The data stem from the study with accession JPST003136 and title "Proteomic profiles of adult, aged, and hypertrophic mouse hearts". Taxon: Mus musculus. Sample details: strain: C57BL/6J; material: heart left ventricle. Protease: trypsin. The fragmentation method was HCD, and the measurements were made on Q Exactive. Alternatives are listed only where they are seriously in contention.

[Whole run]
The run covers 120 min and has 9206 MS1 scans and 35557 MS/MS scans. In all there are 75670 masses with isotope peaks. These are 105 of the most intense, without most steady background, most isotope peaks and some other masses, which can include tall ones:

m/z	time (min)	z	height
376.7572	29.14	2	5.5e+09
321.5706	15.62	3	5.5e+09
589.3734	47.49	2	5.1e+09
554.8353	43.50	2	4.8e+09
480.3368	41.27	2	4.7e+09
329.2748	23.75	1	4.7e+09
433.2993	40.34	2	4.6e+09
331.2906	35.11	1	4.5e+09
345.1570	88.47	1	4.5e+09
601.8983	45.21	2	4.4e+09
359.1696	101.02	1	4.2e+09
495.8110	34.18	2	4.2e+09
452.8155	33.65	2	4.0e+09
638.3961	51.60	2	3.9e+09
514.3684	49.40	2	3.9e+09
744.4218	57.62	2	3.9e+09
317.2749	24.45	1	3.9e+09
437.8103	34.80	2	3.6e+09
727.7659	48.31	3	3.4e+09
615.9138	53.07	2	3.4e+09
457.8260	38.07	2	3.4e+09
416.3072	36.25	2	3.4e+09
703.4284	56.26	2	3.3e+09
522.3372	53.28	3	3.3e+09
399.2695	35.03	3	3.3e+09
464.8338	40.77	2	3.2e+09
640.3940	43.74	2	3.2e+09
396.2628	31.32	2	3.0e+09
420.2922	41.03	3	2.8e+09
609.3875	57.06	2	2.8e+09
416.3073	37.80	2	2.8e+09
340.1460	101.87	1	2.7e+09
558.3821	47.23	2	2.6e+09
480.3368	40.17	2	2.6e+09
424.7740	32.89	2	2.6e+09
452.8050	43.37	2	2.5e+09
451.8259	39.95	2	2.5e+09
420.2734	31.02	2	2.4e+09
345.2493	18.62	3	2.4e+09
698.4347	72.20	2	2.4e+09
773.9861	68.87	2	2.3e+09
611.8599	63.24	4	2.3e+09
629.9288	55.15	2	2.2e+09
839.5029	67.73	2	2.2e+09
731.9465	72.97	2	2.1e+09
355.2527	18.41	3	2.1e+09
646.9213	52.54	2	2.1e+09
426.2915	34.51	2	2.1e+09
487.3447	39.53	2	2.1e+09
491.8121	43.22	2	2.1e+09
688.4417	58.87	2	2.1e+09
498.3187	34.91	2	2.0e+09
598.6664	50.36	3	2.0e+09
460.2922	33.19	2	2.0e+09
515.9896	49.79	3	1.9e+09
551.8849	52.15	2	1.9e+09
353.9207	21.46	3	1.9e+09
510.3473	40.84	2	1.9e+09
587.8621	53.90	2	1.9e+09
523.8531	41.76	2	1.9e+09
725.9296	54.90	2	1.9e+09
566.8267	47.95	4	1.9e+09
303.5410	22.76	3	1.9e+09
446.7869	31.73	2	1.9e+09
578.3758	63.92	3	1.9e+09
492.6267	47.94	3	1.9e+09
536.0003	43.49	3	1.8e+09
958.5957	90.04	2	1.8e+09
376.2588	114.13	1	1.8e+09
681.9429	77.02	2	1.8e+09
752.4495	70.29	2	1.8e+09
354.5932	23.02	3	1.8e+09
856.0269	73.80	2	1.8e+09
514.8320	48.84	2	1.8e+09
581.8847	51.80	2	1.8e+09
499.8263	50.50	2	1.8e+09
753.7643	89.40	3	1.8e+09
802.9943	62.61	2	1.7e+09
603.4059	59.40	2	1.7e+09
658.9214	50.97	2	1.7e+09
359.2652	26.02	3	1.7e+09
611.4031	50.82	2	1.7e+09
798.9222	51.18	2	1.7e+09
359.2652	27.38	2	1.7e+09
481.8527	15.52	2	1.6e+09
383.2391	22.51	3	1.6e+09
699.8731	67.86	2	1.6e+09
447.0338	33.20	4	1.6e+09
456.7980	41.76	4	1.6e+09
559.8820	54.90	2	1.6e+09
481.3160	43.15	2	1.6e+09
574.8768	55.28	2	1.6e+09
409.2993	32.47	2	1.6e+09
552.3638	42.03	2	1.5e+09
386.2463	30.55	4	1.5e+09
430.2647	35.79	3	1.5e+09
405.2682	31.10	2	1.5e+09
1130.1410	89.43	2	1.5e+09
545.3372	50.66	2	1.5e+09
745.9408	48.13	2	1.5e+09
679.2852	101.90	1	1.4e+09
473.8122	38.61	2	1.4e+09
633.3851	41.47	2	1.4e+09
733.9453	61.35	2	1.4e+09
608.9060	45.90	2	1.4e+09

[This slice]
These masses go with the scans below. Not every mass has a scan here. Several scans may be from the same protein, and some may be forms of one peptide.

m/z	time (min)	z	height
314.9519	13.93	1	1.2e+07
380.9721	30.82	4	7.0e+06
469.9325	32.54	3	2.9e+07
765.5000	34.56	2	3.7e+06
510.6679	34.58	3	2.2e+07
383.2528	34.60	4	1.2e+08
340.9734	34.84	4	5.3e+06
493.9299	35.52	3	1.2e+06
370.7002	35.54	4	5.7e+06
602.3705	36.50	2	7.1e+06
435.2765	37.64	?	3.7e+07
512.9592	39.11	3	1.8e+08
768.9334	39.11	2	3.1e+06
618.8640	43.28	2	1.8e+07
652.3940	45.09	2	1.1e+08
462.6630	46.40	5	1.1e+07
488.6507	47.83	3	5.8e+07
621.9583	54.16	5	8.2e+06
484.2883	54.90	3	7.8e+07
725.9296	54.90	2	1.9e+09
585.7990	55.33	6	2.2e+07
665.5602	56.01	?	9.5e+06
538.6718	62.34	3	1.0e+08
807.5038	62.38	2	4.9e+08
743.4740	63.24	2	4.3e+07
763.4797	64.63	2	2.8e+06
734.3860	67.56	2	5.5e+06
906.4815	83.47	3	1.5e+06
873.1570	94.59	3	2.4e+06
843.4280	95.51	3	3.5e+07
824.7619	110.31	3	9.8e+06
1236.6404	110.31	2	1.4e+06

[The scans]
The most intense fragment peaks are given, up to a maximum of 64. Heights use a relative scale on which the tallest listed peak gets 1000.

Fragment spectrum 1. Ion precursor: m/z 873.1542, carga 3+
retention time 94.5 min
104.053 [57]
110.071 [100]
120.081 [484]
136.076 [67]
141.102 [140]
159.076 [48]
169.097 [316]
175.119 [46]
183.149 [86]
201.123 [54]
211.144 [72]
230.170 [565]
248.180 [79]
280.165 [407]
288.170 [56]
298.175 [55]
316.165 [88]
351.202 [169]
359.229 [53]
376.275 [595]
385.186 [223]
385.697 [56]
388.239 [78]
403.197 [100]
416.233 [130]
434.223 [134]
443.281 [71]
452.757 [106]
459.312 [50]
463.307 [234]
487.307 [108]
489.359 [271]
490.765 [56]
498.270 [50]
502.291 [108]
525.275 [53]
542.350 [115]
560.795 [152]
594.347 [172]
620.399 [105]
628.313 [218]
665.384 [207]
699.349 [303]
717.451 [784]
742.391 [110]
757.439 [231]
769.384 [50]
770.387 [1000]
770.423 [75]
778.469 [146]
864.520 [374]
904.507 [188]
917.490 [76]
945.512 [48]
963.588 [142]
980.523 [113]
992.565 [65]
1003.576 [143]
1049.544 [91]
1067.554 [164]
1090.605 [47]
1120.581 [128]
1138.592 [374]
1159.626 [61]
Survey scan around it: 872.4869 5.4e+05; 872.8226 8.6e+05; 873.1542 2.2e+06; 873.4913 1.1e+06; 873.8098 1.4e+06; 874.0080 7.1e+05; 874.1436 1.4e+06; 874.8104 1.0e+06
Best hit: (tmt)-GEPDAAPLSAPAFSLVFPMLK(tmt) as its M+1 isotope
Confidence: 99%
From: Stalled ribosome sensor GCN1 (Gcn1, E9PVA8)
What each peak is:
| m/z | ion |
|---|---|
| 104.053 | imm M |
| 120.081 | imm F |
| 141.102 | int(AP-CO) |
| 159.076 | int(SA) |
| 169.097 | int(AP) |
| 183.149 | int(PL-CO) |
| 201.123 | int(LS) |
| 211.144 | int(PL) |
| 230.170 | tag ion |
| 280.165 | int(PLS-H2O) |
| 298.175 | int(PLS) |
| 316.165 | int(PAF) |
| 359.229 | y4++ |
| 376.275 | y1 |
| 388.239 | a2 |
| 403.197 | int(PAFS) |
| 416.233 | b2 |
| 489.359 | y2 |
| 620.399 | y3 |
| 628.313 | b4 |
| 699.349 | b5 |
| 717.451 | y4 |
| 742.391 | a6 |
| 770.387 | b6 |
| 864.520 | y5 |
| 963.588 | y6 |
| 980.523 | b8 |
| 1049.544 | b9-H2O |
| 1067.554 | b9 |
| 1120.581 | b10-H2O |
| 1138.592 | b10 |

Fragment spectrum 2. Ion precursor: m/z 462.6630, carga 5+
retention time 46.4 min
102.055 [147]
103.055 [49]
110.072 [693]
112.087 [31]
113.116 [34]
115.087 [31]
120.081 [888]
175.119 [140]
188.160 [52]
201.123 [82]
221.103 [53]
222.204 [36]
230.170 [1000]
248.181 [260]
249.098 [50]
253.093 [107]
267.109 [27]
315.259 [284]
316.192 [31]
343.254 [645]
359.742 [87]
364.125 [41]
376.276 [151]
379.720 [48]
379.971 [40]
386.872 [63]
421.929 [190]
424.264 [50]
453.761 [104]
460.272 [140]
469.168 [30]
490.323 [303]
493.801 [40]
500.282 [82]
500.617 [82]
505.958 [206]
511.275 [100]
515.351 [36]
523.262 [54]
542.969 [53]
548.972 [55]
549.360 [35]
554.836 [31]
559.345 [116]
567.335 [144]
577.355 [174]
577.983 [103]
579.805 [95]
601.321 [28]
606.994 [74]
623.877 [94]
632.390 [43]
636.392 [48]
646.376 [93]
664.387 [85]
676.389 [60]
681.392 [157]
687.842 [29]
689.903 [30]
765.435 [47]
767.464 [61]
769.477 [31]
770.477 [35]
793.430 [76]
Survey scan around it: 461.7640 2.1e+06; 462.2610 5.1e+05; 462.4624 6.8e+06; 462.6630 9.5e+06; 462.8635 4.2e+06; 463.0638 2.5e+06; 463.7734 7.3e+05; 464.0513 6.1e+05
Best hit: (tmt)-IFSSEHDIFRESVRK(tmt) as its M+1 isotope
Confidence: 99%
From: Long-chain specific acyl-CoA dehydrogenase, mitochondrial (Acadl, P51174)
What each peak is:
| m/z | ion |
|---|---|
| 102.055 | imm E |
| 110.072 | imm H |
| 112.087 | imm R-NH3 |
| 120.081 | imm F |
| 230.170 | tag ion |
| 249.098 | int(EH-H2O) |
| 253.093 | int(HD) |
| 267.109 | int(EH) |
| 315.259 | a1 |
| 343.254 | b1 |
| 359.742 | y4++ |
| 376.276 | y1 |
| 421.929 | y8+++ |
| 424.264 | y5++ |
| 460.272 | y9+++ |
| 469.168 | int(SEHD) |
| 490.323 | b2 |
| 493.801 | y6-NH3++ |
| 505.958 | y10+++ |
| 515.351 | y2-NH3 |
| 523.262 | b7++ |
| 548.972 | y11+++ |
| 549.360 | a3 |
| 559.345 | b3-H2O |
| 567.335 | y7-NH3++ |
| 577.355 | b3 |
| 577.983 | y12+++ |
| 579.805 | b8++ |
| 606.994 | y13+++ |
| 623.877 | y8-NH3++ |
| 632.390 | y8++ |
| 636.392 | a4 |
| 646.376 | b4-H2O |
| 664.387 | b4 |
| 681.392 | y9-NH3++ |
| 689.903 | y9++ |
| 765.435 | a5 |
| 793.430 | b5 |

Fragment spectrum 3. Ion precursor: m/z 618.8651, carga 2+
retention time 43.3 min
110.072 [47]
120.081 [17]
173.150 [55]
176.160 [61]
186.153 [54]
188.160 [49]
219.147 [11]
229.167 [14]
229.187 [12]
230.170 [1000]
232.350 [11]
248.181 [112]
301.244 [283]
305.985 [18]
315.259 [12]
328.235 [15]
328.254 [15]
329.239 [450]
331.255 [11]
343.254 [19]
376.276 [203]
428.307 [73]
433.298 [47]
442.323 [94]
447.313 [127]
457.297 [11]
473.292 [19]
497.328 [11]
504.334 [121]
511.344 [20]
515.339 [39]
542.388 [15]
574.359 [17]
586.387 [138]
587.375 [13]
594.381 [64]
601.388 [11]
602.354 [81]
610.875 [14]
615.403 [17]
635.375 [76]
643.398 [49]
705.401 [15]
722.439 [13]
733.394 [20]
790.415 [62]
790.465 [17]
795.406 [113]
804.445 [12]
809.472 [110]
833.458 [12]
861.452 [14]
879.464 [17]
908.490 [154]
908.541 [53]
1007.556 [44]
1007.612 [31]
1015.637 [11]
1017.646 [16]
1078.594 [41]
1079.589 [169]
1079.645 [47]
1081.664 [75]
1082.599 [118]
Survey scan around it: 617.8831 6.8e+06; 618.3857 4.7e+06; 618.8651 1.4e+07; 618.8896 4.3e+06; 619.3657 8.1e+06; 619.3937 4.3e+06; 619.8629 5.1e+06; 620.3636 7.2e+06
Best hit: (tmt)-VIC(cam)MGAK(tmt)
Confidence: 99%
From: Gamma-glutamylcyclotransferase (Ggct, Q9D7X8)
What each peak is:
| m/z | ion |
|---|---|
| 230.170 | tag ion |
| 301.244 | a1 |
| 329.239 | b1 |
| 376.276 | y1 |
| 442.323 | b2 |
| 447.313 | y2 |
| 504.334 | y3 |
| 574.359 | a3 |
| 602.354 | b3 |
| 635.375 | y4 |
| 705.401 | a4 |
| 733.394 | b4 |
| 790.415 | b5 |
| 795.406 | y5 |
| 833.458 | a6 |
| 861.452 | b6 |
| 908.490 | y6 |

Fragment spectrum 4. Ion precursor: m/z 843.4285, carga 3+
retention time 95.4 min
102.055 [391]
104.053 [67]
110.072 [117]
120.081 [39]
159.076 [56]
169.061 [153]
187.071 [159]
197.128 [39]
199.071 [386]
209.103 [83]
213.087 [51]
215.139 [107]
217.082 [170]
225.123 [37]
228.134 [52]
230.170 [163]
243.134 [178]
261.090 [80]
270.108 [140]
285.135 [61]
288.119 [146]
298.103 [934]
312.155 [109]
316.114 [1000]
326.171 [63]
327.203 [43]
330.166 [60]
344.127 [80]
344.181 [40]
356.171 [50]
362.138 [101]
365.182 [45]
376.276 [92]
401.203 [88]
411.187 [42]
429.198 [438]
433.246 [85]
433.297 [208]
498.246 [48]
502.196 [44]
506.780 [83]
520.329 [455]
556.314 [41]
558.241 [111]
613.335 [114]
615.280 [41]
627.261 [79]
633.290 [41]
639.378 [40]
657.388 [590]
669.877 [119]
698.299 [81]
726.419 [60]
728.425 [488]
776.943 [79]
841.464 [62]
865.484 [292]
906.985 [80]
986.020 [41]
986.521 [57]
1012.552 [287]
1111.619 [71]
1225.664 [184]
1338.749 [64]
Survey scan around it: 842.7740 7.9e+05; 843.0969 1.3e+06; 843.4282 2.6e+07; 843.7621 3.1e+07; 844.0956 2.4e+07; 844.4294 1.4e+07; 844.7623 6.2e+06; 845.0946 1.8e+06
Best hit: (ac)-GSELESAMETLINVFHAHSGK(tmt)
Confidence: 99%
From: Protein S100 (S100a1, Q91V77)
What each peak is:
| m/z | ion |
|---|---|
| 102.055 | imm E |
| 104.053 | imm M |
| 110.072 | imm H |
| 120.081 | imm F |
| 159.076 | a2 |
| 169.061 | b2-H2O |
| 187.071 | b2 |
| 197.128 | int(TL-H2O) |
| 199.071 | int(SE-H2O) |
| 209.103 | int(HA) |
| 215.139 | int(TL) |
| 217.082 | int(SE) |
| 225.123 | int(EL-H2O) |
| 228.134 | int(IN) |
| 230.170 | tag ion |
| 243.134 | int(EL) |
| 261.090 | int(ME) |
| 285.135 | int(FH) |
| 288.119 | a3 |
| 298.103 | b3-H2O |
| 312.155 | int(SEL-H2O) |
| 316.114 | b3 |
| 326.171 | int(ETL-H2O) |
| 327.203 | int(INV) |
| 330.166 | int(SEL) |
| 344.127 | int(MET-H2O) |
| 344.181 | int(ETL) |
| 356.171 | int(FHA) |
| 362.138 | int(MET) |
| 376.276 | y1 |
| 401.203 | a4 |
| 411.187 | b4-H2O |
| 429.198 | b4 |
| 433.246 | y6++ |
| 433.297 | y2 |
| 498.246 | int(NVFH) |
| 506.780 | y7++ |
| 520.329 | y3 |
| 556.314 | y8++ |
| 558.241 | b5 |
| 613.335 | y9++ |
| 627.261 | b6-H2O |
| 639.378 | y4-H2O |
| 657.388 | y4 |
| 669.877 | y10++ |
| 698.299 | b7-H2O |
| 726.419 | y11++ |
| 728.425 | y5 |
| 776.943 | y12++ |
| 841.464 | y13++ |
| 865.484 | y6 |
| 906.985 | y14++ |
| 986.020 | y16++ |
| 986.521 | y16++ isotope |
| 1012.552 | y7 |
| 1111.619 | y8 |
| 1225.664 | y9 |
| 1338.749 | y10 |

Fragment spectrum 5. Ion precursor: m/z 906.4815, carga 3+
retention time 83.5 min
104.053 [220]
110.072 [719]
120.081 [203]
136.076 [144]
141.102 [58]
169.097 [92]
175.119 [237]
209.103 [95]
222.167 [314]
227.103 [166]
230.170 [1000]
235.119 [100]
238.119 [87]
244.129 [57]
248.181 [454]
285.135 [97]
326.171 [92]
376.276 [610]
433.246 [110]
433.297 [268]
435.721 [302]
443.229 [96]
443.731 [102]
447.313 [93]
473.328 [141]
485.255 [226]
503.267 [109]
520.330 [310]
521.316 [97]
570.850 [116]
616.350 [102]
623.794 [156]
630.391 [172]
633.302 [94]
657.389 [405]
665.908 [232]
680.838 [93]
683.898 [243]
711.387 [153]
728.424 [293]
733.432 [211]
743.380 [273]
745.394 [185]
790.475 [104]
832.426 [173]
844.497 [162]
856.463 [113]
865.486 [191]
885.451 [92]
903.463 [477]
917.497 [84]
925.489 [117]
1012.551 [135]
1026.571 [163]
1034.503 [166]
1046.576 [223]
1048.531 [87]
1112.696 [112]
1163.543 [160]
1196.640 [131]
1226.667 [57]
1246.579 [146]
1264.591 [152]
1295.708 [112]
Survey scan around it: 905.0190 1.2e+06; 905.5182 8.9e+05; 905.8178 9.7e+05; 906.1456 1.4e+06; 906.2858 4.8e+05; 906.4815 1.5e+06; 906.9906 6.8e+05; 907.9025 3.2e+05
Best hit: (tmt)-GSELESAMETLINVFHAHSGK(tmt) as its M+2 isotope
Confidence: 95%
From: Protein S100 (S100a1, Q91V77)
What each peak is:
| m/z | ion |
|---|---|
| 104.053 | imm M |
| 110.072 | imm H |
| 120.081 | imm F |
| 209.103 | int(HA) |
| 230.170 | tag ion |
| 285.135 | int(FH) |
| 376.276 | y1 |
| 433.246 | y6++ |
| 433.297 | y2 |
| 485.255 | b3-H2O |
| 503.267 | b3 |
| 520.330 | y3 |
| 616.350 | b4 |
| 657.389 | y4 |
| 728.424 | y5 |
| 745.394 | b5 |
| 832.426 | b6 |
| 865.486 | y6 |
| 885.451 | b7-H2O |
| 903.463 | b7 |
| 1012.551 | y7 |
| 1034.503 | b8 |
| 1163.543 | b9 |
| 1246.579 | b10-H2O |
| 1264.591 | b10 |

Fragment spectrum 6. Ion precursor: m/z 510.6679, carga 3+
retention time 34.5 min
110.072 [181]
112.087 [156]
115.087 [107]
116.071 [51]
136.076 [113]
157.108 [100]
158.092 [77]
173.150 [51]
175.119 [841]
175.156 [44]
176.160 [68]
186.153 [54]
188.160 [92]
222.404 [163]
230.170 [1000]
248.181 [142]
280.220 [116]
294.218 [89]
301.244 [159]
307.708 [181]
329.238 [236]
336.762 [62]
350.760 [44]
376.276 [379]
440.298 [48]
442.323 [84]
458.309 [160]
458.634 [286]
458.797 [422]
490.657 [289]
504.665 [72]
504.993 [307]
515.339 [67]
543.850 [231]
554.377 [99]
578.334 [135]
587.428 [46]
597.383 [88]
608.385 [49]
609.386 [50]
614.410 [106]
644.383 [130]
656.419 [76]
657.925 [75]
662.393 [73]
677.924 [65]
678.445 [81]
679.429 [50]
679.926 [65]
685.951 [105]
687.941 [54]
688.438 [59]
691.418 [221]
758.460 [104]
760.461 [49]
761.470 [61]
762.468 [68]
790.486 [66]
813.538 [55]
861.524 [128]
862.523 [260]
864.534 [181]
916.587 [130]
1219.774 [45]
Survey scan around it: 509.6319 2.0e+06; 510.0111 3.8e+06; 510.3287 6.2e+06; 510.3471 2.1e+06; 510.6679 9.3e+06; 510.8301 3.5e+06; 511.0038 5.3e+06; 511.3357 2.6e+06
Best hit: (tmt)-K(tmt)LTDIGIRR
Confidence: 99%
From: a variant or close relative of Long-chain specific acyl-CoA dehydrogenase, mitochondrial (Acadl, P51174)
What each peak is:
| m/z | ion |
|---|---|
| 112.087 | imm R-NH3 |
| 157.108 | y1-H2O |
| 158.092 | y1-NH3 |
| 175.119 | y1 |
| 230.170 | tag ion |
| 294.218 | b1++ |
| 307.708 | y5++ |
| 350.760 | b2++ |
| 440.298 | int(IGIR) |
| 458.797 | b4++ |
| 504.665 | prec-H2O+++ |
| 504.993 | prec-NH3+++ |
| 515.339 | b5++ |
| 543.850 | b6++ |
| 587.428 | b1 |
| 597.383 | y5-NH3 |
| 614.410 | y5 |
| 678.445 | b8++ |
| 916.587 | b4 |

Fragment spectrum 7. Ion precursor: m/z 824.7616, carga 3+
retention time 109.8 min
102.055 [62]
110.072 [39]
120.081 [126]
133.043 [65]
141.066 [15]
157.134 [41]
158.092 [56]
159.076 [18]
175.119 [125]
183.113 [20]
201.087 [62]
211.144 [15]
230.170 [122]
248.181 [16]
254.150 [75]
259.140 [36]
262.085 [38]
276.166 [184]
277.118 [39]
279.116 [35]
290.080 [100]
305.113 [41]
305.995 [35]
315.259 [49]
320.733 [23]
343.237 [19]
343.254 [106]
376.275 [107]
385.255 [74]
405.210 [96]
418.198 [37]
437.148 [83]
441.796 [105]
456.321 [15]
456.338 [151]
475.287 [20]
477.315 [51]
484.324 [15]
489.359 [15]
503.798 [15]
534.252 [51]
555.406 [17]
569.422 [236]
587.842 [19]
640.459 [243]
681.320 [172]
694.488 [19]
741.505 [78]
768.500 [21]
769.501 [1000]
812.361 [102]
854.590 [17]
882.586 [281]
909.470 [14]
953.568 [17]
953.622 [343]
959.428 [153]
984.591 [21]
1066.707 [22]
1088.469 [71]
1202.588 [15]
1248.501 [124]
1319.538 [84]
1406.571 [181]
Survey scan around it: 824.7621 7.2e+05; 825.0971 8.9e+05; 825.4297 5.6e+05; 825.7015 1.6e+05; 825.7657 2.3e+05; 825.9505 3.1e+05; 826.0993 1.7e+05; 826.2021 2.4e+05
Best hit: (tmt)-LLIAELAISAC(cam)EFMFEETR
Confidence: 99%
From: Long-chain specific acyl-CoA dehydrogenase, mitochondrial (Acadl, P51174)
What each peak is:
| m/z | ion |
|---|---|
| 102.055 | imm E |
| 120.081 | imm F |
| 133.043 | imm C(cam) |
| 141.066 | int(SA-H2O) |
| 158.092 | y1-NH3 |
| 159.076 | int(SA) |
| 175.119 | y1 |
| 201.087 | int(AE) |
| 230.170 | tag ion |
| 259.140 | y2-NH3 |
| 262.085 | int(C(cam)E-CO) |
| 276.166 | y2 |
| 277.118 | int(EF) |
| 279.116 | int(FM) |
| 290.080 | int(C(cam)E) |
| 315.259 | a1 |
| 343.254 | b1 |
| 405.210 | y3 |
| 437.148 | int(C(cam)EF) |
| 456.338 | b2 |
| 534.252 | y4 |
| 569.422 | b3 |
| 640.459 | b4 |
| 681.320 | y5 |
| 741.505 | a5 |
| 769.501 | b5 |
| 812.361 | y6 |
| 854.590 | a6 |
| 882.586 | b6 |
| 953.622 | b7 |
| 959.428 | y7 |
| 1066.707 | b8 |
| 1088.469 | y8 |
| 1248.501 | y9 |
| 1319.538 | y10 |
| 1406.571 | y11 |

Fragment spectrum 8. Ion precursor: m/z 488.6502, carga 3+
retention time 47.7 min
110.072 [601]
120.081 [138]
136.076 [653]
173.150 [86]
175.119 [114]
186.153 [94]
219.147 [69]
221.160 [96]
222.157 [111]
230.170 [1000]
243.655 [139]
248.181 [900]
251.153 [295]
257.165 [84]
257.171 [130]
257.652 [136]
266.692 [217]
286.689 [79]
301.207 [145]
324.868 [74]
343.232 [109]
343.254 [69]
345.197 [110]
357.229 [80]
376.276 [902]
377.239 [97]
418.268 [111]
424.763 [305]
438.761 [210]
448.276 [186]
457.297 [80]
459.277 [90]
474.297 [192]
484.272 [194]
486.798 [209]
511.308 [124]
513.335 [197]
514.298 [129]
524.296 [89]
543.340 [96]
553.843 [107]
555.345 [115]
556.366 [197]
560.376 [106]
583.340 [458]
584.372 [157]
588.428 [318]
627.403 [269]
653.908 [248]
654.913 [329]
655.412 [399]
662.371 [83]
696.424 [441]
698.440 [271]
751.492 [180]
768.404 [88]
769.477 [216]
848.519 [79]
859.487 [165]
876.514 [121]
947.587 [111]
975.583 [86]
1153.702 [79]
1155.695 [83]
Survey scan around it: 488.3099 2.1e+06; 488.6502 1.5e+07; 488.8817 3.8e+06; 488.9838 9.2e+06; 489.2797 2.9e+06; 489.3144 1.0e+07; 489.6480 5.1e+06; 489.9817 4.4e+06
Best hit: (tmt)-DRVLYVLK(tmt)
Confidence: 99%
From: Acyl carrier protein, mitochondrial (Ndufab1, Q9CR21)
What each peak is:
| m/z | ion |
|---|---|
| 136.076 | imm Y |
| 230.170 | tag ion |
| 251.153 | b2++ |
| 345.197 | b1 |
| 357.229 | b4++ |
| 376.276 | y1 |
| 438.761 | b5++ |
| 484.272 | b2-NH3 |
| 560.376 | y7++ |
| 583.340 | b3-NH3 |
| 588.428 | y3 |
| 696.424 | b4-NH3 |
| 751.492 | y4 |
| 848.519 | a5 |
| 859.487 | b5-NH3 |
| 876.514 | b5 |
| 947.587 | a6 |
| 975.583 | b6 |

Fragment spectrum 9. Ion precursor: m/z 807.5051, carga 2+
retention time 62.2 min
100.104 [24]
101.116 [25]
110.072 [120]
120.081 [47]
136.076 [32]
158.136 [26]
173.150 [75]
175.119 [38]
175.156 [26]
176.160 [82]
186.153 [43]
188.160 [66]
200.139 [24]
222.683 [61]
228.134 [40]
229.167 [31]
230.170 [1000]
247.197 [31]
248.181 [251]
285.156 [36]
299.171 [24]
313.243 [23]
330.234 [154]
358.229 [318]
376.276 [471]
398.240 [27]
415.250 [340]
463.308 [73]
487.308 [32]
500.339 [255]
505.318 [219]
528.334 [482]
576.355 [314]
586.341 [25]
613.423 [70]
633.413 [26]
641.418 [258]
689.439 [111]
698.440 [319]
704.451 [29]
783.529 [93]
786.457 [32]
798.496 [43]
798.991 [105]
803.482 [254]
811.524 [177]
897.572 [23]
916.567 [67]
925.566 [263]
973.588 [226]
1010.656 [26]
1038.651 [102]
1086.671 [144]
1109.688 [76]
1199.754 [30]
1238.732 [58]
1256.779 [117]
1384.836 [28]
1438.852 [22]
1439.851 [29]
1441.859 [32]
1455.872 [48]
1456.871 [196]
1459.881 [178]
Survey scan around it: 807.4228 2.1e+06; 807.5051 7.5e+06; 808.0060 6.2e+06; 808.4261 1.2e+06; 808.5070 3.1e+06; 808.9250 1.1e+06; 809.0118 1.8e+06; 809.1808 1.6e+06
Best hit: (tmt)-QGLLGINIAEK(tmt)
Confidence: 99%
From: Long-chain specific acyl-CoA dehydrogenase, mitochondrial (Acadl, P51174)
What each peak is:
| m/z | ion |
|---|---|
| 200.139 | int(IN-CO) |
| 228.134 | int(IN) |
| 230.170 | tag ion |
| 285.156 | int(GIN) |
| 299.171 | int(NIA) |
| 330.234 | a1 |
| 358.229 | b1 |
| 376.276 | y1 |
| 398.240 | int(LGIN) |
| 415.250 | b2 |
| 487.308 | y2-H2O |
| 500.339 | a3 |
| 505.318 | y2 |
| 528.334 | b3 |
| 576.355 | y3 |
| 613.423 | a4 |
| 641.418 | b4 |
| 689.439 | y4 |
| 698.440 | b5 |
| 783.529 | a6 |
| 786.457 | y5-NH3 |
| 798.496 | prec-H2O++ |
| 798.991 | prec-NH3++ |
| 803.482 | y5 |
| 811.524 | b6 |
| 897.572 | a7 |
| 916.567 | y6 |
| 925.566 | b7 |
| 973.588 | y7 |
| 1010.656 | a8 |
| 1038.651 | b8 |
| 1086.671 | y8 |
| 1109.688 | b9 |
| 1199.754 | y9 |
| 1238.732 | b10 |
| 1256.779 | y10 |

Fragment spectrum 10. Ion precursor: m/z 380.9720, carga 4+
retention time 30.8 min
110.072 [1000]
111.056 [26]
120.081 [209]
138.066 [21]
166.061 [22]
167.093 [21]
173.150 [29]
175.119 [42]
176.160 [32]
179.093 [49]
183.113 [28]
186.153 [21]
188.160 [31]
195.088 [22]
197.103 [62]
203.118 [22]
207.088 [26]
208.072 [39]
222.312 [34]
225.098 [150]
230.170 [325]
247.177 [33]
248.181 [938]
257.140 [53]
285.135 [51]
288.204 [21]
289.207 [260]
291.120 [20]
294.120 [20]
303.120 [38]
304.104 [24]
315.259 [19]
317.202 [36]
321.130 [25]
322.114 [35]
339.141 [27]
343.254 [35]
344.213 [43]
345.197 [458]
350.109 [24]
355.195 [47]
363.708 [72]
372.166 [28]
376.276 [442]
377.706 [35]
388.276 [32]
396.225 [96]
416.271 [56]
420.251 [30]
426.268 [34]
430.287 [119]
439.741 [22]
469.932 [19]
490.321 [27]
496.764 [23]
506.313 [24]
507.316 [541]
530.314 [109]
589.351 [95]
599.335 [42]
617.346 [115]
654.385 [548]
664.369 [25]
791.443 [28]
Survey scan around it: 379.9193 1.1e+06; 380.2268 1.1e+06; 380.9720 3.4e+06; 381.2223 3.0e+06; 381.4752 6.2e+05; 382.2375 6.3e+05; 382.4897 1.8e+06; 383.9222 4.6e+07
Best hit: (tmt)-LSVNSHFMK(tmt)
Confidence: 99%
From: Acyl carrier protein, mitochondrial (Ndufab1, Q9CR21)
What each peak is:
| m/z | ion |
|---|---|
| 110.072 | imm H |
| 120.081 | imm F |
| 197.103 | int(SH-CO) |
| 207.088 | int(SH-H2O) |
| 225.098 | int(SH) |
| 230.170 | tag ion |
| 257.140 | int(HF-CO) |
| 285.135 | int(HF) |
| 315.259 | a1 |
| 321.130 | int(NSH-H2O) |
| 339.141 | int(NSH) |
| 343.254 | b1 |
| 372.166 | int(SHF) |
| 376.276 | y1 |
| 396.225 | y4++ |
| 430.287 | b2 |
| 439.741 | y5++ |
| 496.764 | y6++ |
| 507.316 | y2 |
| 654.385 | y3 |
| 791.443 | y4 |

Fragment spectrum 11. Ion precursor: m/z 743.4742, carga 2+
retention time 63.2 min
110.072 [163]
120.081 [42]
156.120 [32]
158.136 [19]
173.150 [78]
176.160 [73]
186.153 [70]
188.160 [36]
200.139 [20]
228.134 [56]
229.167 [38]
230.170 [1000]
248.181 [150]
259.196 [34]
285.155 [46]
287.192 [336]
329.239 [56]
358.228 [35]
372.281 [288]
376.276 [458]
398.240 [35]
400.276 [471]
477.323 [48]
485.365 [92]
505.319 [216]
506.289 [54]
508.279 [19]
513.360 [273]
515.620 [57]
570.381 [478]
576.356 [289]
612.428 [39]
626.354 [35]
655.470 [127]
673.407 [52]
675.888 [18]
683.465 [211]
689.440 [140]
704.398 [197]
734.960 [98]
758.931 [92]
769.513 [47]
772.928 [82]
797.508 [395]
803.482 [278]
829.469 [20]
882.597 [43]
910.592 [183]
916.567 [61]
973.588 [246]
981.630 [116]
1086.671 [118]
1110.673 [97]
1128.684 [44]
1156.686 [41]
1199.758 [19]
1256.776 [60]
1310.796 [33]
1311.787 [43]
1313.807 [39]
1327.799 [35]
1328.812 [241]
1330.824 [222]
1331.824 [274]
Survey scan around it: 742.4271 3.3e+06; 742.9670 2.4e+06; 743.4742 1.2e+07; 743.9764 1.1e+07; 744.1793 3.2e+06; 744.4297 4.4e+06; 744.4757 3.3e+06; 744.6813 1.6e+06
Against scan 9, this peptide measures about 128.06 Da lighter. The peaks in common include scan 9's y2, y3, y4, y5, y6, y7, y8 and y9. Moved by the same mass: that scan's b2 to 287.192 (b1 here), b3 to 400.276 (b2 here), b4 to 513.360 (b3 here), b5 to 570.381 (b4 here), b6 to 683.465 (b5 here).
Best hit: (tmt)-GLLGINIAEK(tmt)
Confidence: 99%
From: Long-chain specific acyl-CoA dehydrogenase, mitochondrial (Acadl, P51174)
What each peak is:
| m/z | ion |
|---|---|
| 200.139 | int(IN-CO) |
| 228.134 | int(IN) |
| 230.170 | tag ion |
| 259.196 | a1 |
| 285.155 | int(GIN) |
| 287.192 | b1 |
| 372.281 | a2 |
| 376.276 | y1 |
| 398.240 | int(LGIN) |
| 400.276 | b2 |
| 485.365 | a3 |
| 505.319 | y2 |
| 513.360 | b3 |
| 570.381 | b4 |
| 576.356 | y3 |
| 655.470 | a5 |
| 683.465 | b5 |
| 689.440 | y4 |
| 734.960 | prec-NH3++ |
| 769.513 | a6 |
| 797.508 | b6 |
| 803.482 | y5 |
| 882.597 | a7 |
| 910.592 | b7 |
| 916.567 | y6 |
| 973.588 | y7 |
| 981.630 | b8 |
| 1086.671 | y8 |
| 1110.673 | b9 |
| 1199.758 | y9 |

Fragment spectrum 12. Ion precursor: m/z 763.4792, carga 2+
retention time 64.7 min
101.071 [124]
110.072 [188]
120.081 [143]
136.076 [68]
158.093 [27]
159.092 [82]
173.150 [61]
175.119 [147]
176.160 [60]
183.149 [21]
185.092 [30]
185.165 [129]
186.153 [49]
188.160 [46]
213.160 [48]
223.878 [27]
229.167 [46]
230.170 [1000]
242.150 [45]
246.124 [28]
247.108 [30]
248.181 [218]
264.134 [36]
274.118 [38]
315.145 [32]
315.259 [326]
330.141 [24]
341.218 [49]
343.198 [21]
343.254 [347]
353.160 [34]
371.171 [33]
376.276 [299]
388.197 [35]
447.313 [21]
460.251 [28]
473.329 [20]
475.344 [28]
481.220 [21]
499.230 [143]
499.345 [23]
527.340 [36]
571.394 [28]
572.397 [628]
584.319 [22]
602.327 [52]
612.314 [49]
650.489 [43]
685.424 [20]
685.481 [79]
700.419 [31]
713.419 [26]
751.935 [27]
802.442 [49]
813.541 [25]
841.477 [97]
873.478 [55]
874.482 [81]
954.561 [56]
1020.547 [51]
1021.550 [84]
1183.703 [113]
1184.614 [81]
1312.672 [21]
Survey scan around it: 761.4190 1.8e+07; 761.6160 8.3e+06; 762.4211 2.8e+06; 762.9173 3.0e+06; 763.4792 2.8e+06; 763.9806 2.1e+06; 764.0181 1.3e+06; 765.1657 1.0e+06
Best hit: (tmt)-IPSWQIPVK(tmt)
Confidence: 99%
From: Peroxisomal membrane protein PEX14 (Pex14, Q9R0A0)
What each peak is:
| m/z | ion |
|---|---|
| 101.071 | imm Q |
| 159.092 | imm W |
| 230.170 | tag ion |
| 315.259 | a1 |
| 343.254 | b1 |
| 353.160 | int(PSW-H2O) |
| 371.171 | int(PSW) |
| 376.276 | y1 |
| 475.344 | y2 |
| 499.230 | int(PSWQ) |
| 499.345 | a3 |
| 527.340 | b3 |
| 572.397 | y3 |
| 612.314 | int(PSWQI) |
| 685.424 | a4 |
| 685.481 | y4 |
| 713.419 | b4 |
| 813.541 | y5 |
| 841.477 | b5 |
| 954.561 | b6 |
| 1183.703 | y8 |

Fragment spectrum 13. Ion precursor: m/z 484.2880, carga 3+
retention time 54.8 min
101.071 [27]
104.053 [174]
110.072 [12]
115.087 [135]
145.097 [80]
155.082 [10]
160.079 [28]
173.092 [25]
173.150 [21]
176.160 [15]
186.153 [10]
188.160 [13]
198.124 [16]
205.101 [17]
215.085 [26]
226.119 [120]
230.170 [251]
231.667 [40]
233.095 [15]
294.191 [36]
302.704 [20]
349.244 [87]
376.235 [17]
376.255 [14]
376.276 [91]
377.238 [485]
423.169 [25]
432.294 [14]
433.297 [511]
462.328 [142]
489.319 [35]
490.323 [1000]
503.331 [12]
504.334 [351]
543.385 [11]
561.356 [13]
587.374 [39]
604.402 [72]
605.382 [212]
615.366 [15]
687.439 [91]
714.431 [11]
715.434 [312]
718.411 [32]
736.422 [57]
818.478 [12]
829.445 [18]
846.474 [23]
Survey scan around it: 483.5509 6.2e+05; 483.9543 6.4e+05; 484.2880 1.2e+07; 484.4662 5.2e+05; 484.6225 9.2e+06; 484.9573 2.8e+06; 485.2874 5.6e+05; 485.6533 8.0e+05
Best hit: (tmt)-FIPQMTAGK(tmt)
Confidence: 99%
From: Long-chain specific acyl-CoA dehydrogenase, mitochondrial (Acadl, P51174)
What each peak is:
| m/z | ion |
|---|---|
| 101.071 | imm Q |
| 104.053 | imm M |
| 145.097 | int(TA-CO) |
| 155.082 | int(TA-H2O) |
| 173.092 | int(TA) |
| 198.124 | int(PQ-CO) |
| 205.101 | int(MT-CO) |
| 215.085 | int(MT-H2O) |
| 226.119 | int(PQ) |
| 230.170 | tag ion |
| 233.095 | int(MT) |
| 294.191 | y4-H2O++ |
| 349.244 | a1 |
| 376.276 | y1 |
| 377.238 | b1 |
| 433.297 | y2 |
| 462.328 | a2 |
| 490.323 | b2 |
| 504.334 | y3 |
| 587.374 | b3 |
| 605.382 | y4 |
| 687.439 | a4 |
| 715.434 | b4 |
| 718.411 | y5-H2O |
| 736.422 | y5 |
| 818.478 | a5 |
| 829.445 | b5-NH3 |
| 846.474 | b5 |

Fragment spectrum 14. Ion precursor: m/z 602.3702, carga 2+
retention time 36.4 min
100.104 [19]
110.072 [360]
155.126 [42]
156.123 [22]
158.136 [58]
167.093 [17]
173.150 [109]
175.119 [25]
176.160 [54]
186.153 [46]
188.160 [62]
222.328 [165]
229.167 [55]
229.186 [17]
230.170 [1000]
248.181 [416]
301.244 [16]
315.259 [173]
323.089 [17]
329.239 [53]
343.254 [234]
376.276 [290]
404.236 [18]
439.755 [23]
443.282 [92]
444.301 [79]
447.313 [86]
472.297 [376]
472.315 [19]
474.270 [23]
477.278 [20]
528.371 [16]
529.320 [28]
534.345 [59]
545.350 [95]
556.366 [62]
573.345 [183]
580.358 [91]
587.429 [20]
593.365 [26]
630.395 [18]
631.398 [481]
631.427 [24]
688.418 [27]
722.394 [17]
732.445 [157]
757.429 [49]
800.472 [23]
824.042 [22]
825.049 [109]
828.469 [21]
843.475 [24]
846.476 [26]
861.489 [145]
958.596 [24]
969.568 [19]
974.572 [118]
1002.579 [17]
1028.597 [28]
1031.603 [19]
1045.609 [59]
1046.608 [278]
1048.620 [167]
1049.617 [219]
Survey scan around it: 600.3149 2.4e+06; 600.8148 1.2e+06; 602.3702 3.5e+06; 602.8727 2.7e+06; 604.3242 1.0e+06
Best hit: (tmt)-LETPSAK(tmt)
Confidence: 99%
From: Long-chain specific acyl-CoA dehydrogenase, mitochondrial (Acadl, P51174)
What each peak is:
| m/z | ion |
|---|---|
| 230.170 | tag ion |
| 315.259 | a1 |
| 343.254 | b1 |
| 376.276 | y1 |
| 444.301 | a2 |
| 447.313 | y2 |
| 472.297 | b2 |
| 534.345 | y3 |
| 545.350 | a3 |
| 573.345 | b3 |
| 593.365 | prec-H2O++ |
| 631.398 | y4 |
| 732.445 | y5 |
| 757.429 | b5 |
| 800.472 | a6 |
| 828.469 | b6 |
| 843.475 | y6-H2O |
| 861.489 | y6 |

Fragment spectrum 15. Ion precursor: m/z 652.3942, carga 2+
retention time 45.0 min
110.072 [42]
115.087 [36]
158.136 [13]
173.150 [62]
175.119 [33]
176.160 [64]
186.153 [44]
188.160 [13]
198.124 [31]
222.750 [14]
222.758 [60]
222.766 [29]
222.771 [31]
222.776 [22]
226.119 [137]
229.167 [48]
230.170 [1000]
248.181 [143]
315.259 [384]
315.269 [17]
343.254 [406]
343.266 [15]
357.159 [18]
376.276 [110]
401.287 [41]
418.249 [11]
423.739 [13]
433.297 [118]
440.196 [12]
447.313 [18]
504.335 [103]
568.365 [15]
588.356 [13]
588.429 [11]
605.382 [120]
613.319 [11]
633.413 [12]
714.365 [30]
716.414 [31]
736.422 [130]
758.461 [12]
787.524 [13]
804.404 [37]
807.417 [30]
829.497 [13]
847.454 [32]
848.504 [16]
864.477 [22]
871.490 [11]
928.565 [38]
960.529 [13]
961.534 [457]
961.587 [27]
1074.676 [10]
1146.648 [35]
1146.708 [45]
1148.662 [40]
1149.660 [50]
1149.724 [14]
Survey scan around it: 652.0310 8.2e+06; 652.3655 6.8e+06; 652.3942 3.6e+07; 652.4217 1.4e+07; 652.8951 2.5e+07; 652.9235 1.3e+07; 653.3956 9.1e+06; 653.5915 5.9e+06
Relative to scan 13, this peptide measures about 147.07 Da lighter. Recurring here: scan 13's y1, y2, y3, y4 and y5. Shifted by that mass: scan 13's b2 to 343.254 (b1 here), b4 to 568.365 (b3 here).
Best hit: (tmt)-IPQMTAGK(tmt)
Confidence: 99%
From: Long-chain specific acyl-CoA dehydrogenase, mitochondrial (Acadl, P51174)
What each peak is:
| m/z | ion |
|---|---|
| 198.124 | int(PQ-CO) |
| 226.119 | int(PQ) |
| 230.170 | tag ion |
| 315.259 | a1 |
| 343.254 | b1 |
| 357.159 | int(PQM) |
| 376.276 | y1 |
| 423.739 | y6-H2O++ |
| 433.297 | y2 |
| 504.335 | y3 |
| 568.365 | b3 |
| 588.356 | y4-NH3 |
| 605.382 | y4 |
| 736.422 | y5 |
| 847.454 | y6-NH3 |
| 864.477 | y6 |
| 871.490 | b6 |
| 961.534 | y7 |

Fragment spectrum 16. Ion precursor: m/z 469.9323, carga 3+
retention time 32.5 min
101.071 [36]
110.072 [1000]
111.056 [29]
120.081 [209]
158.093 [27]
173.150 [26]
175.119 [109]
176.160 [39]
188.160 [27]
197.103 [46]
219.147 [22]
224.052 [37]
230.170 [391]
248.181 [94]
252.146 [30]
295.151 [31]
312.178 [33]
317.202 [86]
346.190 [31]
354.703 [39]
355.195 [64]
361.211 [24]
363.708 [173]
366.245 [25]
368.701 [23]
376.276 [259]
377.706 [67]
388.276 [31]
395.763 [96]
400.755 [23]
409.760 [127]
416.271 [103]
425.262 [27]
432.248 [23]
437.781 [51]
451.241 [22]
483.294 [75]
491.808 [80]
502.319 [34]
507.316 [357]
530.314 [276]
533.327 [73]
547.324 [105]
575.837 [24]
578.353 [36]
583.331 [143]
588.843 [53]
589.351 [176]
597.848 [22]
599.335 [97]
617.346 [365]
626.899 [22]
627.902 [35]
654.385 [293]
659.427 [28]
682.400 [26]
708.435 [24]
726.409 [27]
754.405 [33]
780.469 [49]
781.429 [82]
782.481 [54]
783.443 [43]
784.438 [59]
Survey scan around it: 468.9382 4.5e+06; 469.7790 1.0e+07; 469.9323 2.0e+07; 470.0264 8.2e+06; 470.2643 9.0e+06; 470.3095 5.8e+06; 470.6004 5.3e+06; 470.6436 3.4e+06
Against scan 10, the neutral mass is about 113.08 Da lighter. Shared peaks include that scan's y1, y2 and y3. Moved by the same mass: scan 10's b2 to 317.202 (b1 here).
Best hit: (tmt)-SVNSHFMK(tmt)
Confidence: 99%
From: Acyl carrier protein, mitochondrial (Ndufab1, Q9CR21)
What each peak is:
| m/z | ion |
|---|---|
| 110.072 | imm H |
| 120.081 | imm F |
| 230.170 | tag ion |
| 317.202 | b1 |
| 368.701 | b5-H2O++ |
| 376.276 | y1 |
| 377.706 | b5++ |
| 388.276 | a2 |
| 416.271 | b2 |
| 451.241 | b6++ |
| 502.319 | a3 |
| 507.316 | y2 |
| 530.314 | b3 |
| 589.351 | a4 |
| 599.335 | b4-H2O |
| 617.346 | b4 |
| 654.385 | y3 |
| 726.409 | a5 |
| 754.405 | b5 |

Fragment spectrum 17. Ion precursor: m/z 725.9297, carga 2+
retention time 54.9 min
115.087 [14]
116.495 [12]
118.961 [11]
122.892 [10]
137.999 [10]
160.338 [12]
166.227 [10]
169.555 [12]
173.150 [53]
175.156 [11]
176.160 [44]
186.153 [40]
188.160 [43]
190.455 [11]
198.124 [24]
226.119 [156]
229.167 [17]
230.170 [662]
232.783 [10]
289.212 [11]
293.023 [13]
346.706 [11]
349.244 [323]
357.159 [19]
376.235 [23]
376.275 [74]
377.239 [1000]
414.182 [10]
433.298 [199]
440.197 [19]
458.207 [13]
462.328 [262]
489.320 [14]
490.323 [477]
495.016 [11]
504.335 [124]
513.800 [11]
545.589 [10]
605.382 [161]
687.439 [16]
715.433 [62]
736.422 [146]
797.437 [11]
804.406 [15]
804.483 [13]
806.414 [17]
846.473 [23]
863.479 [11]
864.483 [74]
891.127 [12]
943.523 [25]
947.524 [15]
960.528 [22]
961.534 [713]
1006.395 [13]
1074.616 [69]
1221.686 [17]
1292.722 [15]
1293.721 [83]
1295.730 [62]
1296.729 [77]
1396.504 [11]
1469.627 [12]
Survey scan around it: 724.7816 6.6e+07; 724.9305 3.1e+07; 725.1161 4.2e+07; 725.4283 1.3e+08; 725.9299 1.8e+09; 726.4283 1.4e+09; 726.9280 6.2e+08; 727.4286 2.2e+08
The same neutral mass as scan 13, in a different charge state and at about the same time. Recurring here: that scan's b2, b4, b5, y1, y2, y3, y4 and y5.
Best hit: (tmt)-FIPQMTAGK(tmt)
Confidence: 99%
From: Long-chain specific acyl-CoA dehydrogenase, mitochondrial (Acadl, P51174)
What each peak is:
| m/z | ion |
|---|---|
| 198.124 | int(PQ-CO) |
| 226.119 | int(PQ) |
| 230.170 | tag ion |
| 349.244 | a1 |
| 357.159 | int(PQM) |
| 376.275 | y1 |
| 377.239 | b1 |
| 433.298 | y2 |
| 458.207 | int(PQMT) |
| 462.328 | a2 |
| 490.323 | b2 |
| 504.335 | y3 |
| 605.382 | y4 |
| 687.439 | a4 |
| 715.433 | b4 |
| 736.422 | y5 |
| 846.473 | b5 |
| 864.483 | y6 |
| 943.523 | y7-H2O |
| 947.524 | b6 |
| 961.534 | y7 |
| 1074.616 | y8 |

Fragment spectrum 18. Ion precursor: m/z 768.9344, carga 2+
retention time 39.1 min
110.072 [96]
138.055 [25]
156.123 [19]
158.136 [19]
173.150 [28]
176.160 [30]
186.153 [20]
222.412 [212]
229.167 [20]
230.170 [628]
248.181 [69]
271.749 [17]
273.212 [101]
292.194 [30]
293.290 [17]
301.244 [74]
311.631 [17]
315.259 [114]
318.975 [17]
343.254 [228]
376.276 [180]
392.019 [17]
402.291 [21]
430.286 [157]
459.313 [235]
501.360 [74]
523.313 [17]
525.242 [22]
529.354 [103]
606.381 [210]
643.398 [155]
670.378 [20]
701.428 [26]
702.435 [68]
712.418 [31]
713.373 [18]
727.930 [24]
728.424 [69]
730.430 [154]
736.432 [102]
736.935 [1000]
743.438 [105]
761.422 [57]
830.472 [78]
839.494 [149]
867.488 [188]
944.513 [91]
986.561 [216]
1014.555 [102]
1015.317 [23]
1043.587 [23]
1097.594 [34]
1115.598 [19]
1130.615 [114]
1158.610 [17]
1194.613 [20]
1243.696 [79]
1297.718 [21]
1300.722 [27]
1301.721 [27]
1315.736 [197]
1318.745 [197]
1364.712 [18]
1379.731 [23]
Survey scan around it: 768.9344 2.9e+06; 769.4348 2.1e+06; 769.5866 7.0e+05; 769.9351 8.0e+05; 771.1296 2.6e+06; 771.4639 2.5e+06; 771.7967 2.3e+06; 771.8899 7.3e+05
Compared with scan 10, the neutral mass is about 16.00 Da heavier. The peaks in common include that scan's b1, b2 and y1. Shifted by that mass: scan 10's y2 to 523.313, y3 to 670.378.
Best hit: (tmt)-LSVNSHFM(ox)K(tmt)
Confidence: 99%
From: Acyl carrier protein, mitochondrial (Ndufab1, Q9CR21)
What each peak is:
| m/z | ion |
|---|---|
| 110.072 | imm H |
| 230.170 | tag ion |
| 315.259 | a1 |
| 343.254 | b1 |
| 376.276 | y1 |
| 402.291 | a2 |
| 430.286 | b2 |
| 459.313 | y2-CH4SO |
| 501.360 | a3 |
| 523.313 | y2 |
| 529.354 | b3 |
| 606.381 | y3-CH4SO |
| 643.398 | b4 |
| 670.378 | y3 |
| 702.435 | a5 |
| 712.418 | b5-H2O |
| 730.430 | b5 |
| 736.935 | prec-CH4SO++ |
| 743.438 | y4-CH4SO |
| 830.472 | y5-CH4SO |
| 839.494 | a6 |
| 867.488 | b6 |
| 944.513 | y6-CH4SO |
| 986.561 | a7 |
| 1014.555 | b7 |
| 1043.587 | y7-CH4SO |
| 1097.594 | b8-CH4SO |
| 1130.615 | y8-CH4SO |
| 1194.613 | y8 |

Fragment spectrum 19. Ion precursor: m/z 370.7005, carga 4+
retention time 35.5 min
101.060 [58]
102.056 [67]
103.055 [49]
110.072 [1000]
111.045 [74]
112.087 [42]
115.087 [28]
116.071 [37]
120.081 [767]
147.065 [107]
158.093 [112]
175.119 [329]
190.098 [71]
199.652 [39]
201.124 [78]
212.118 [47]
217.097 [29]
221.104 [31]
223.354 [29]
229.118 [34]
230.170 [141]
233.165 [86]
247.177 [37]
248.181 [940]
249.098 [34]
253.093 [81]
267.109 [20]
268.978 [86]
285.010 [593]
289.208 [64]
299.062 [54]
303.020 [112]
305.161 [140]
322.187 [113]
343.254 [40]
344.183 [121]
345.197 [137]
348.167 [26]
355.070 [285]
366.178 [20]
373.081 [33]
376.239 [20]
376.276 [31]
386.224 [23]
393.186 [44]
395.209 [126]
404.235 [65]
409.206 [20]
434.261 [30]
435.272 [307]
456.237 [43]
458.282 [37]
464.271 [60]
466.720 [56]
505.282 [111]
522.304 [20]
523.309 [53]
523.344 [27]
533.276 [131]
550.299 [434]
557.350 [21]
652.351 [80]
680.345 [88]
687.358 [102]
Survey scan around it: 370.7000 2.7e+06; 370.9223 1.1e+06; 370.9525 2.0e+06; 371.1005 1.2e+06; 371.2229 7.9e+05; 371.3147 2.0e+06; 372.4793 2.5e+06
Best hit: (tmt)-IFSSEHDIFR
Confidence: 99%
From: Long-chain specific acyl-CoA dehydrogenase, mitochondrial (Acadl, P51174)
What each peak is:
| m/z | ion |
|---|---|
| 102.056 | imm E |
| 110.072 | imm H |
| 112.087 | imm R-NH3 |
| 120.081 | imm F |
| 158.093 | y1-NH3 |
| 175.119 | y1 |
| 201.124 | int(DI-CO) |
| 229.118 | int(DI) |
| 230.170 | tag ion |
| 249.098 | int(EH-H2O) |
| 253.093 | int(HD) |
| 267.109 | int(EH) |
| 305.161 | y2-NH3 |
| 322.187 | y2 |
| 343.254 | b1 |
| 344.183 | y5++ |
| 366.178 | int(HDI) |
| 435.272 | y3 |
| 533.276 | y4-NH3 |
| 550.299 | y4 |
| 687.358 | y5 |

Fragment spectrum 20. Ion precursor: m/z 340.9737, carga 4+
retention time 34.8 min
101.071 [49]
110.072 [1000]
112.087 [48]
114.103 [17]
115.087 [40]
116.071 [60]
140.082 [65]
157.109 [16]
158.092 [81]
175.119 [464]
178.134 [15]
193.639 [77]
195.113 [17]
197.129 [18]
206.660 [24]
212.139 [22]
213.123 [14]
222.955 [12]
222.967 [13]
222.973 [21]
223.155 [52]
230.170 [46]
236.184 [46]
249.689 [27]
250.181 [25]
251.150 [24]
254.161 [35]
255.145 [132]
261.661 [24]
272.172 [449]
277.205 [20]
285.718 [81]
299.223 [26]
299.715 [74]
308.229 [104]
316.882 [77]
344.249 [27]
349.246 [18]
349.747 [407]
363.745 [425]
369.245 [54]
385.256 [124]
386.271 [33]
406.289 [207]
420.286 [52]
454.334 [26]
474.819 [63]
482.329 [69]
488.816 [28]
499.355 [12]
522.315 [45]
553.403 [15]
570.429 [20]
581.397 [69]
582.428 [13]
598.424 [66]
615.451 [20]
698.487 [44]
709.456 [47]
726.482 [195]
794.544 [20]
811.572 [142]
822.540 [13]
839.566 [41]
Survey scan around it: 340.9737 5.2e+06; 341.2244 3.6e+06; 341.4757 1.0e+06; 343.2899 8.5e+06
Best hit: (tmt)-RLVQIHIPR
Confidence: 99%
From: Alpha-1-antitrypsin 1-2 (Serpina1b, P22599)
What each peak is:
| m/z | ion |
|---|---|
| 101.071 | imm Q |
| 110.072 | imm H |
| 112.087 | imm R-NH3 |
| 157.109 | y1-H2O |
| 158.092 | y1-NH3 |
| 175.119 | y1 |
| 193.639 | b1++ |
| 223.155 | int(IH-CO) |
| 230.170 | tag ion |
| 250.181 | b2++ |
| 251.150 | int(IH) |
| 254.161 | y2-H2O |
| 255.145 | y2-NH3 |
| 261.661 | y4++ |
| 272.172 | y2 |
| 299.715 | b3++ |
| 363.745 | b4++ |
| 385.256 | y3 |
| 386.271 | b1 |
| 420.286 | b5++ |
| 482.329 | b2-NH3 |
| 488.816 | b6++ |
| 499.355 | b2 |
| 522.315 | y4 |
| 570.429 | a3 |
| 581.397 | b3-NH3 |
| 598.424 | b3 |
| 698.487 | a4 |
| 709.456 | b4-NH3 |
| 726.482 | b4 |
| 811.572 | a5 |
| 822.540 | b5-NH3 |
| 839.566 | b5 |

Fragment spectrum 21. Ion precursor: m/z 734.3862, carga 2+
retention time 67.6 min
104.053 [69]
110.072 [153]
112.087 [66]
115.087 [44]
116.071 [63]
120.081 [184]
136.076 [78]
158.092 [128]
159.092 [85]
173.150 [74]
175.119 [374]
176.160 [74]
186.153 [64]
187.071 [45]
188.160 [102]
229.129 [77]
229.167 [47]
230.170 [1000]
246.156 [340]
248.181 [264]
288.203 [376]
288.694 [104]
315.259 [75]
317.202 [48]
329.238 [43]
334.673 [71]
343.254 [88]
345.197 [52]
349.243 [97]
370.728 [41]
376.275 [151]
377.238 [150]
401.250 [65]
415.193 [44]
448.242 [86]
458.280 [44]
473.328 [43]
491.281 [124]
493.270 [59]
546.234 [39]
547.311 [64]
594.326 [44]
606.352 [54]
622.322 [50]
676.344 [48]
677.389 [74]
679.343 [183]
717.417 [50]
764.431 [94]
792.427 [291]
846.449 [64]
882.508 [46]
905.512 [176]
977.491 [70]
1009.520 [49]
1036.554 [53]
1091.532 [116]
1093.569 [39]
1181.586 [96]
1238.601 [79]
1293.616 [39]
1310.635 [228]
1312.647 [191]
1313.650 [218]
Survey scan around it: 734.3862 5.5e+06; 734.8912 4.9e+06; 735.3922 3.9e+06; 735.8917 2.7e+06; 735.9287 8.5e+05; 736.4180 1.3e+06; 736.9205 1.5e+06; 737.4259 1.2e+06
Best hit: (tmt)-FNMGLLMGEAR
Confidence: 99%
From: Glutamine--tRNA ligase (Qars1, Q8BML9)
What each peak is:
| m/z | ion |
|---|---|
| 104.053 | imm M |
| 112.087 | imm R-NH3 |
| 120.081 | imm F |
| 158.092 | y1-NH3 |
| 175.119 | y1 |
| 229.129 | y2-NH3 |
| 230.170 | tag ion |
| 246.156 | y2 |
| 349.243 | a1 |
| 377.238 | b1 |
| 415.193 | y4-NH3 |
| 491.281 | b2 |
| 546.234 | y5-NH3 |
| 594.326 | a3 |
| 622.322 | b3 |
| 676.344 | y6 |
| 679.343 | b4 |
| 764.431 | a5 |
| 792.427 | b5 |
| 846.449 | y8 |
| 905.512 | b6 |
| 977.491 | y9 |
| 1036.554 | b7 |
| 1091.532 | y10 |
| 1093.569 | b8 |

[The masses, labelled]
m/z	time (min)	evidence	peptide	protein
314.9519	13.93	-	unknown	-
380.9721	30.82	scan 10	(tmt)-LSVNSHFMK(tmt)	Ndufab1
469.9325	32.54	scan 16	(tmt)-SVNSHFMK(tmt)	Ndufab1
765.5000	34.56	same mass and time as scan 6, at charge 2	(tmt)-K(tmt)LTDIGIRR	a variant or close relative of Acadl
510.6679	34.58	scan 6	(tmt)-K(tmt)LTDIGIRR	a variant or close relative of Acadl
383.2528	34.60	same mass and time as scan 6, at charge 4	(tmt)-K(tmt)LTDIGIRR	a variant or close relative of Acadl
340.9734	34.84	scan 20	(tmt)-RLVQIHIPR	Serpina1b
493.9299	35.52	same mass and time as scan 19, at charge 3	(tmt)-IFSSEHDIFR	Acadl
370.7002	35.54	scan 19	(tmt)-IFSSEHDIFR	Acadl
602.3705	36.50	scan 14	(tmt)-LETPSAK(tmt)	Acadl
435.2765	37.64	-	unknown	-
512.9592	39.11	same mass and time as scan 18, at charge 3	(tmt)-LSVNSHFM(ox)K(tmt)	Ndufab1
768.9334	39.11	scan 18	(tmt)-LSVNSHFM(ox)K(tmt)	Ndufab1
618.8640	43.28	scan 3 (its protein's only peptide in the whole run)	(tmt)-VIC(cam)MGAK(tmt)	Ggct (rests on one peptide)
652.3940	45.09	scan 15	(tmt)-IPQMTAGK(tmt)	Acadl
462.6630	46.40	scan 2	(tmt)-IFSSEHDIFRESVRK(tmt) as its M+1 isotope	Acadl
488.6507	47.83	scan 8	(tmt)-DRVLYVLK(tmt)	Ndufab1
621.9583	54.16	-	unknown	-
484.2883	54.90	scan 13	(tmt)-FIPQMTAGK(tmt)	Acadl
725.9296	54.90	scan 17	(tmt)-FIPQMTAGK(tmt)	Acadl
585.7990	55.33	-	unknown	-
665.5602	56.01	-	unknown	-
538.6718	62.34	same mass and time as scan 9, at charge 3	(tmt)-QGLLGINIAEK(tmt)	Acadl
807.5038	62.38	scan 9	(tmt)-QGLLGINIAEK(tmt)	Acadl
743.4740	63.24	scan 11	(tmt)-GLLGINIAEK(tmt)	Acadl
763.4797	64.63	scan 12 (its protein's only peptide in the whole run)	(tmt)-IPSWQIPVK(tmt)	Pex14 (rests on one peptide)
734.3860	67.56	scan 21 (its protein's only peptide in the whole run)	(tmt)-FNMGLLMGEAR	Qars1 (rests on one peptide)
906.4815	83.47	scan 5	(tmt)-GSELESAMETLINVFHAHSGK(tmt) as its M+2 isotope	S100a1
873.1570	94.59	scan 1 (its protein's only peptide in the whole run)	(tmt)-GEPDAAPLSAPAFSLVFPMLK(tmt) as its M+1 isotope	Gcn1 (rests on one peptide)
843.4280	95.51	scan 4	(ac)-GSELESAMETLINVFHAHSGK(tmt)	S100a1
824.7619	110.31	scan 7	(tmt)-LLIAELAISAC(cam)EFMFEETR	Acadl
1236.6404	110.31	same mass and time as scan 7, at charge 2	(tmt)-LLIAELAISAC(cam)EFMFEETR	Acadl

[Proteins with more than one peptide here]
- Scans 2, 6, 7, 9, 11, 13, 14, 15, 17 and 19: 9 peptides of Long-chain specific acyl-CoA dehydrogenase, mitochondrial (Acadl, P51174) or of its close relatives.
- Scans 8, 10, 16 and 18: 3 peptides of Acyl carrier protein, mitochondrial (Ndufab1, Q9CR21). These scans cover residues 81-88 and 98-106 of its 156 residues.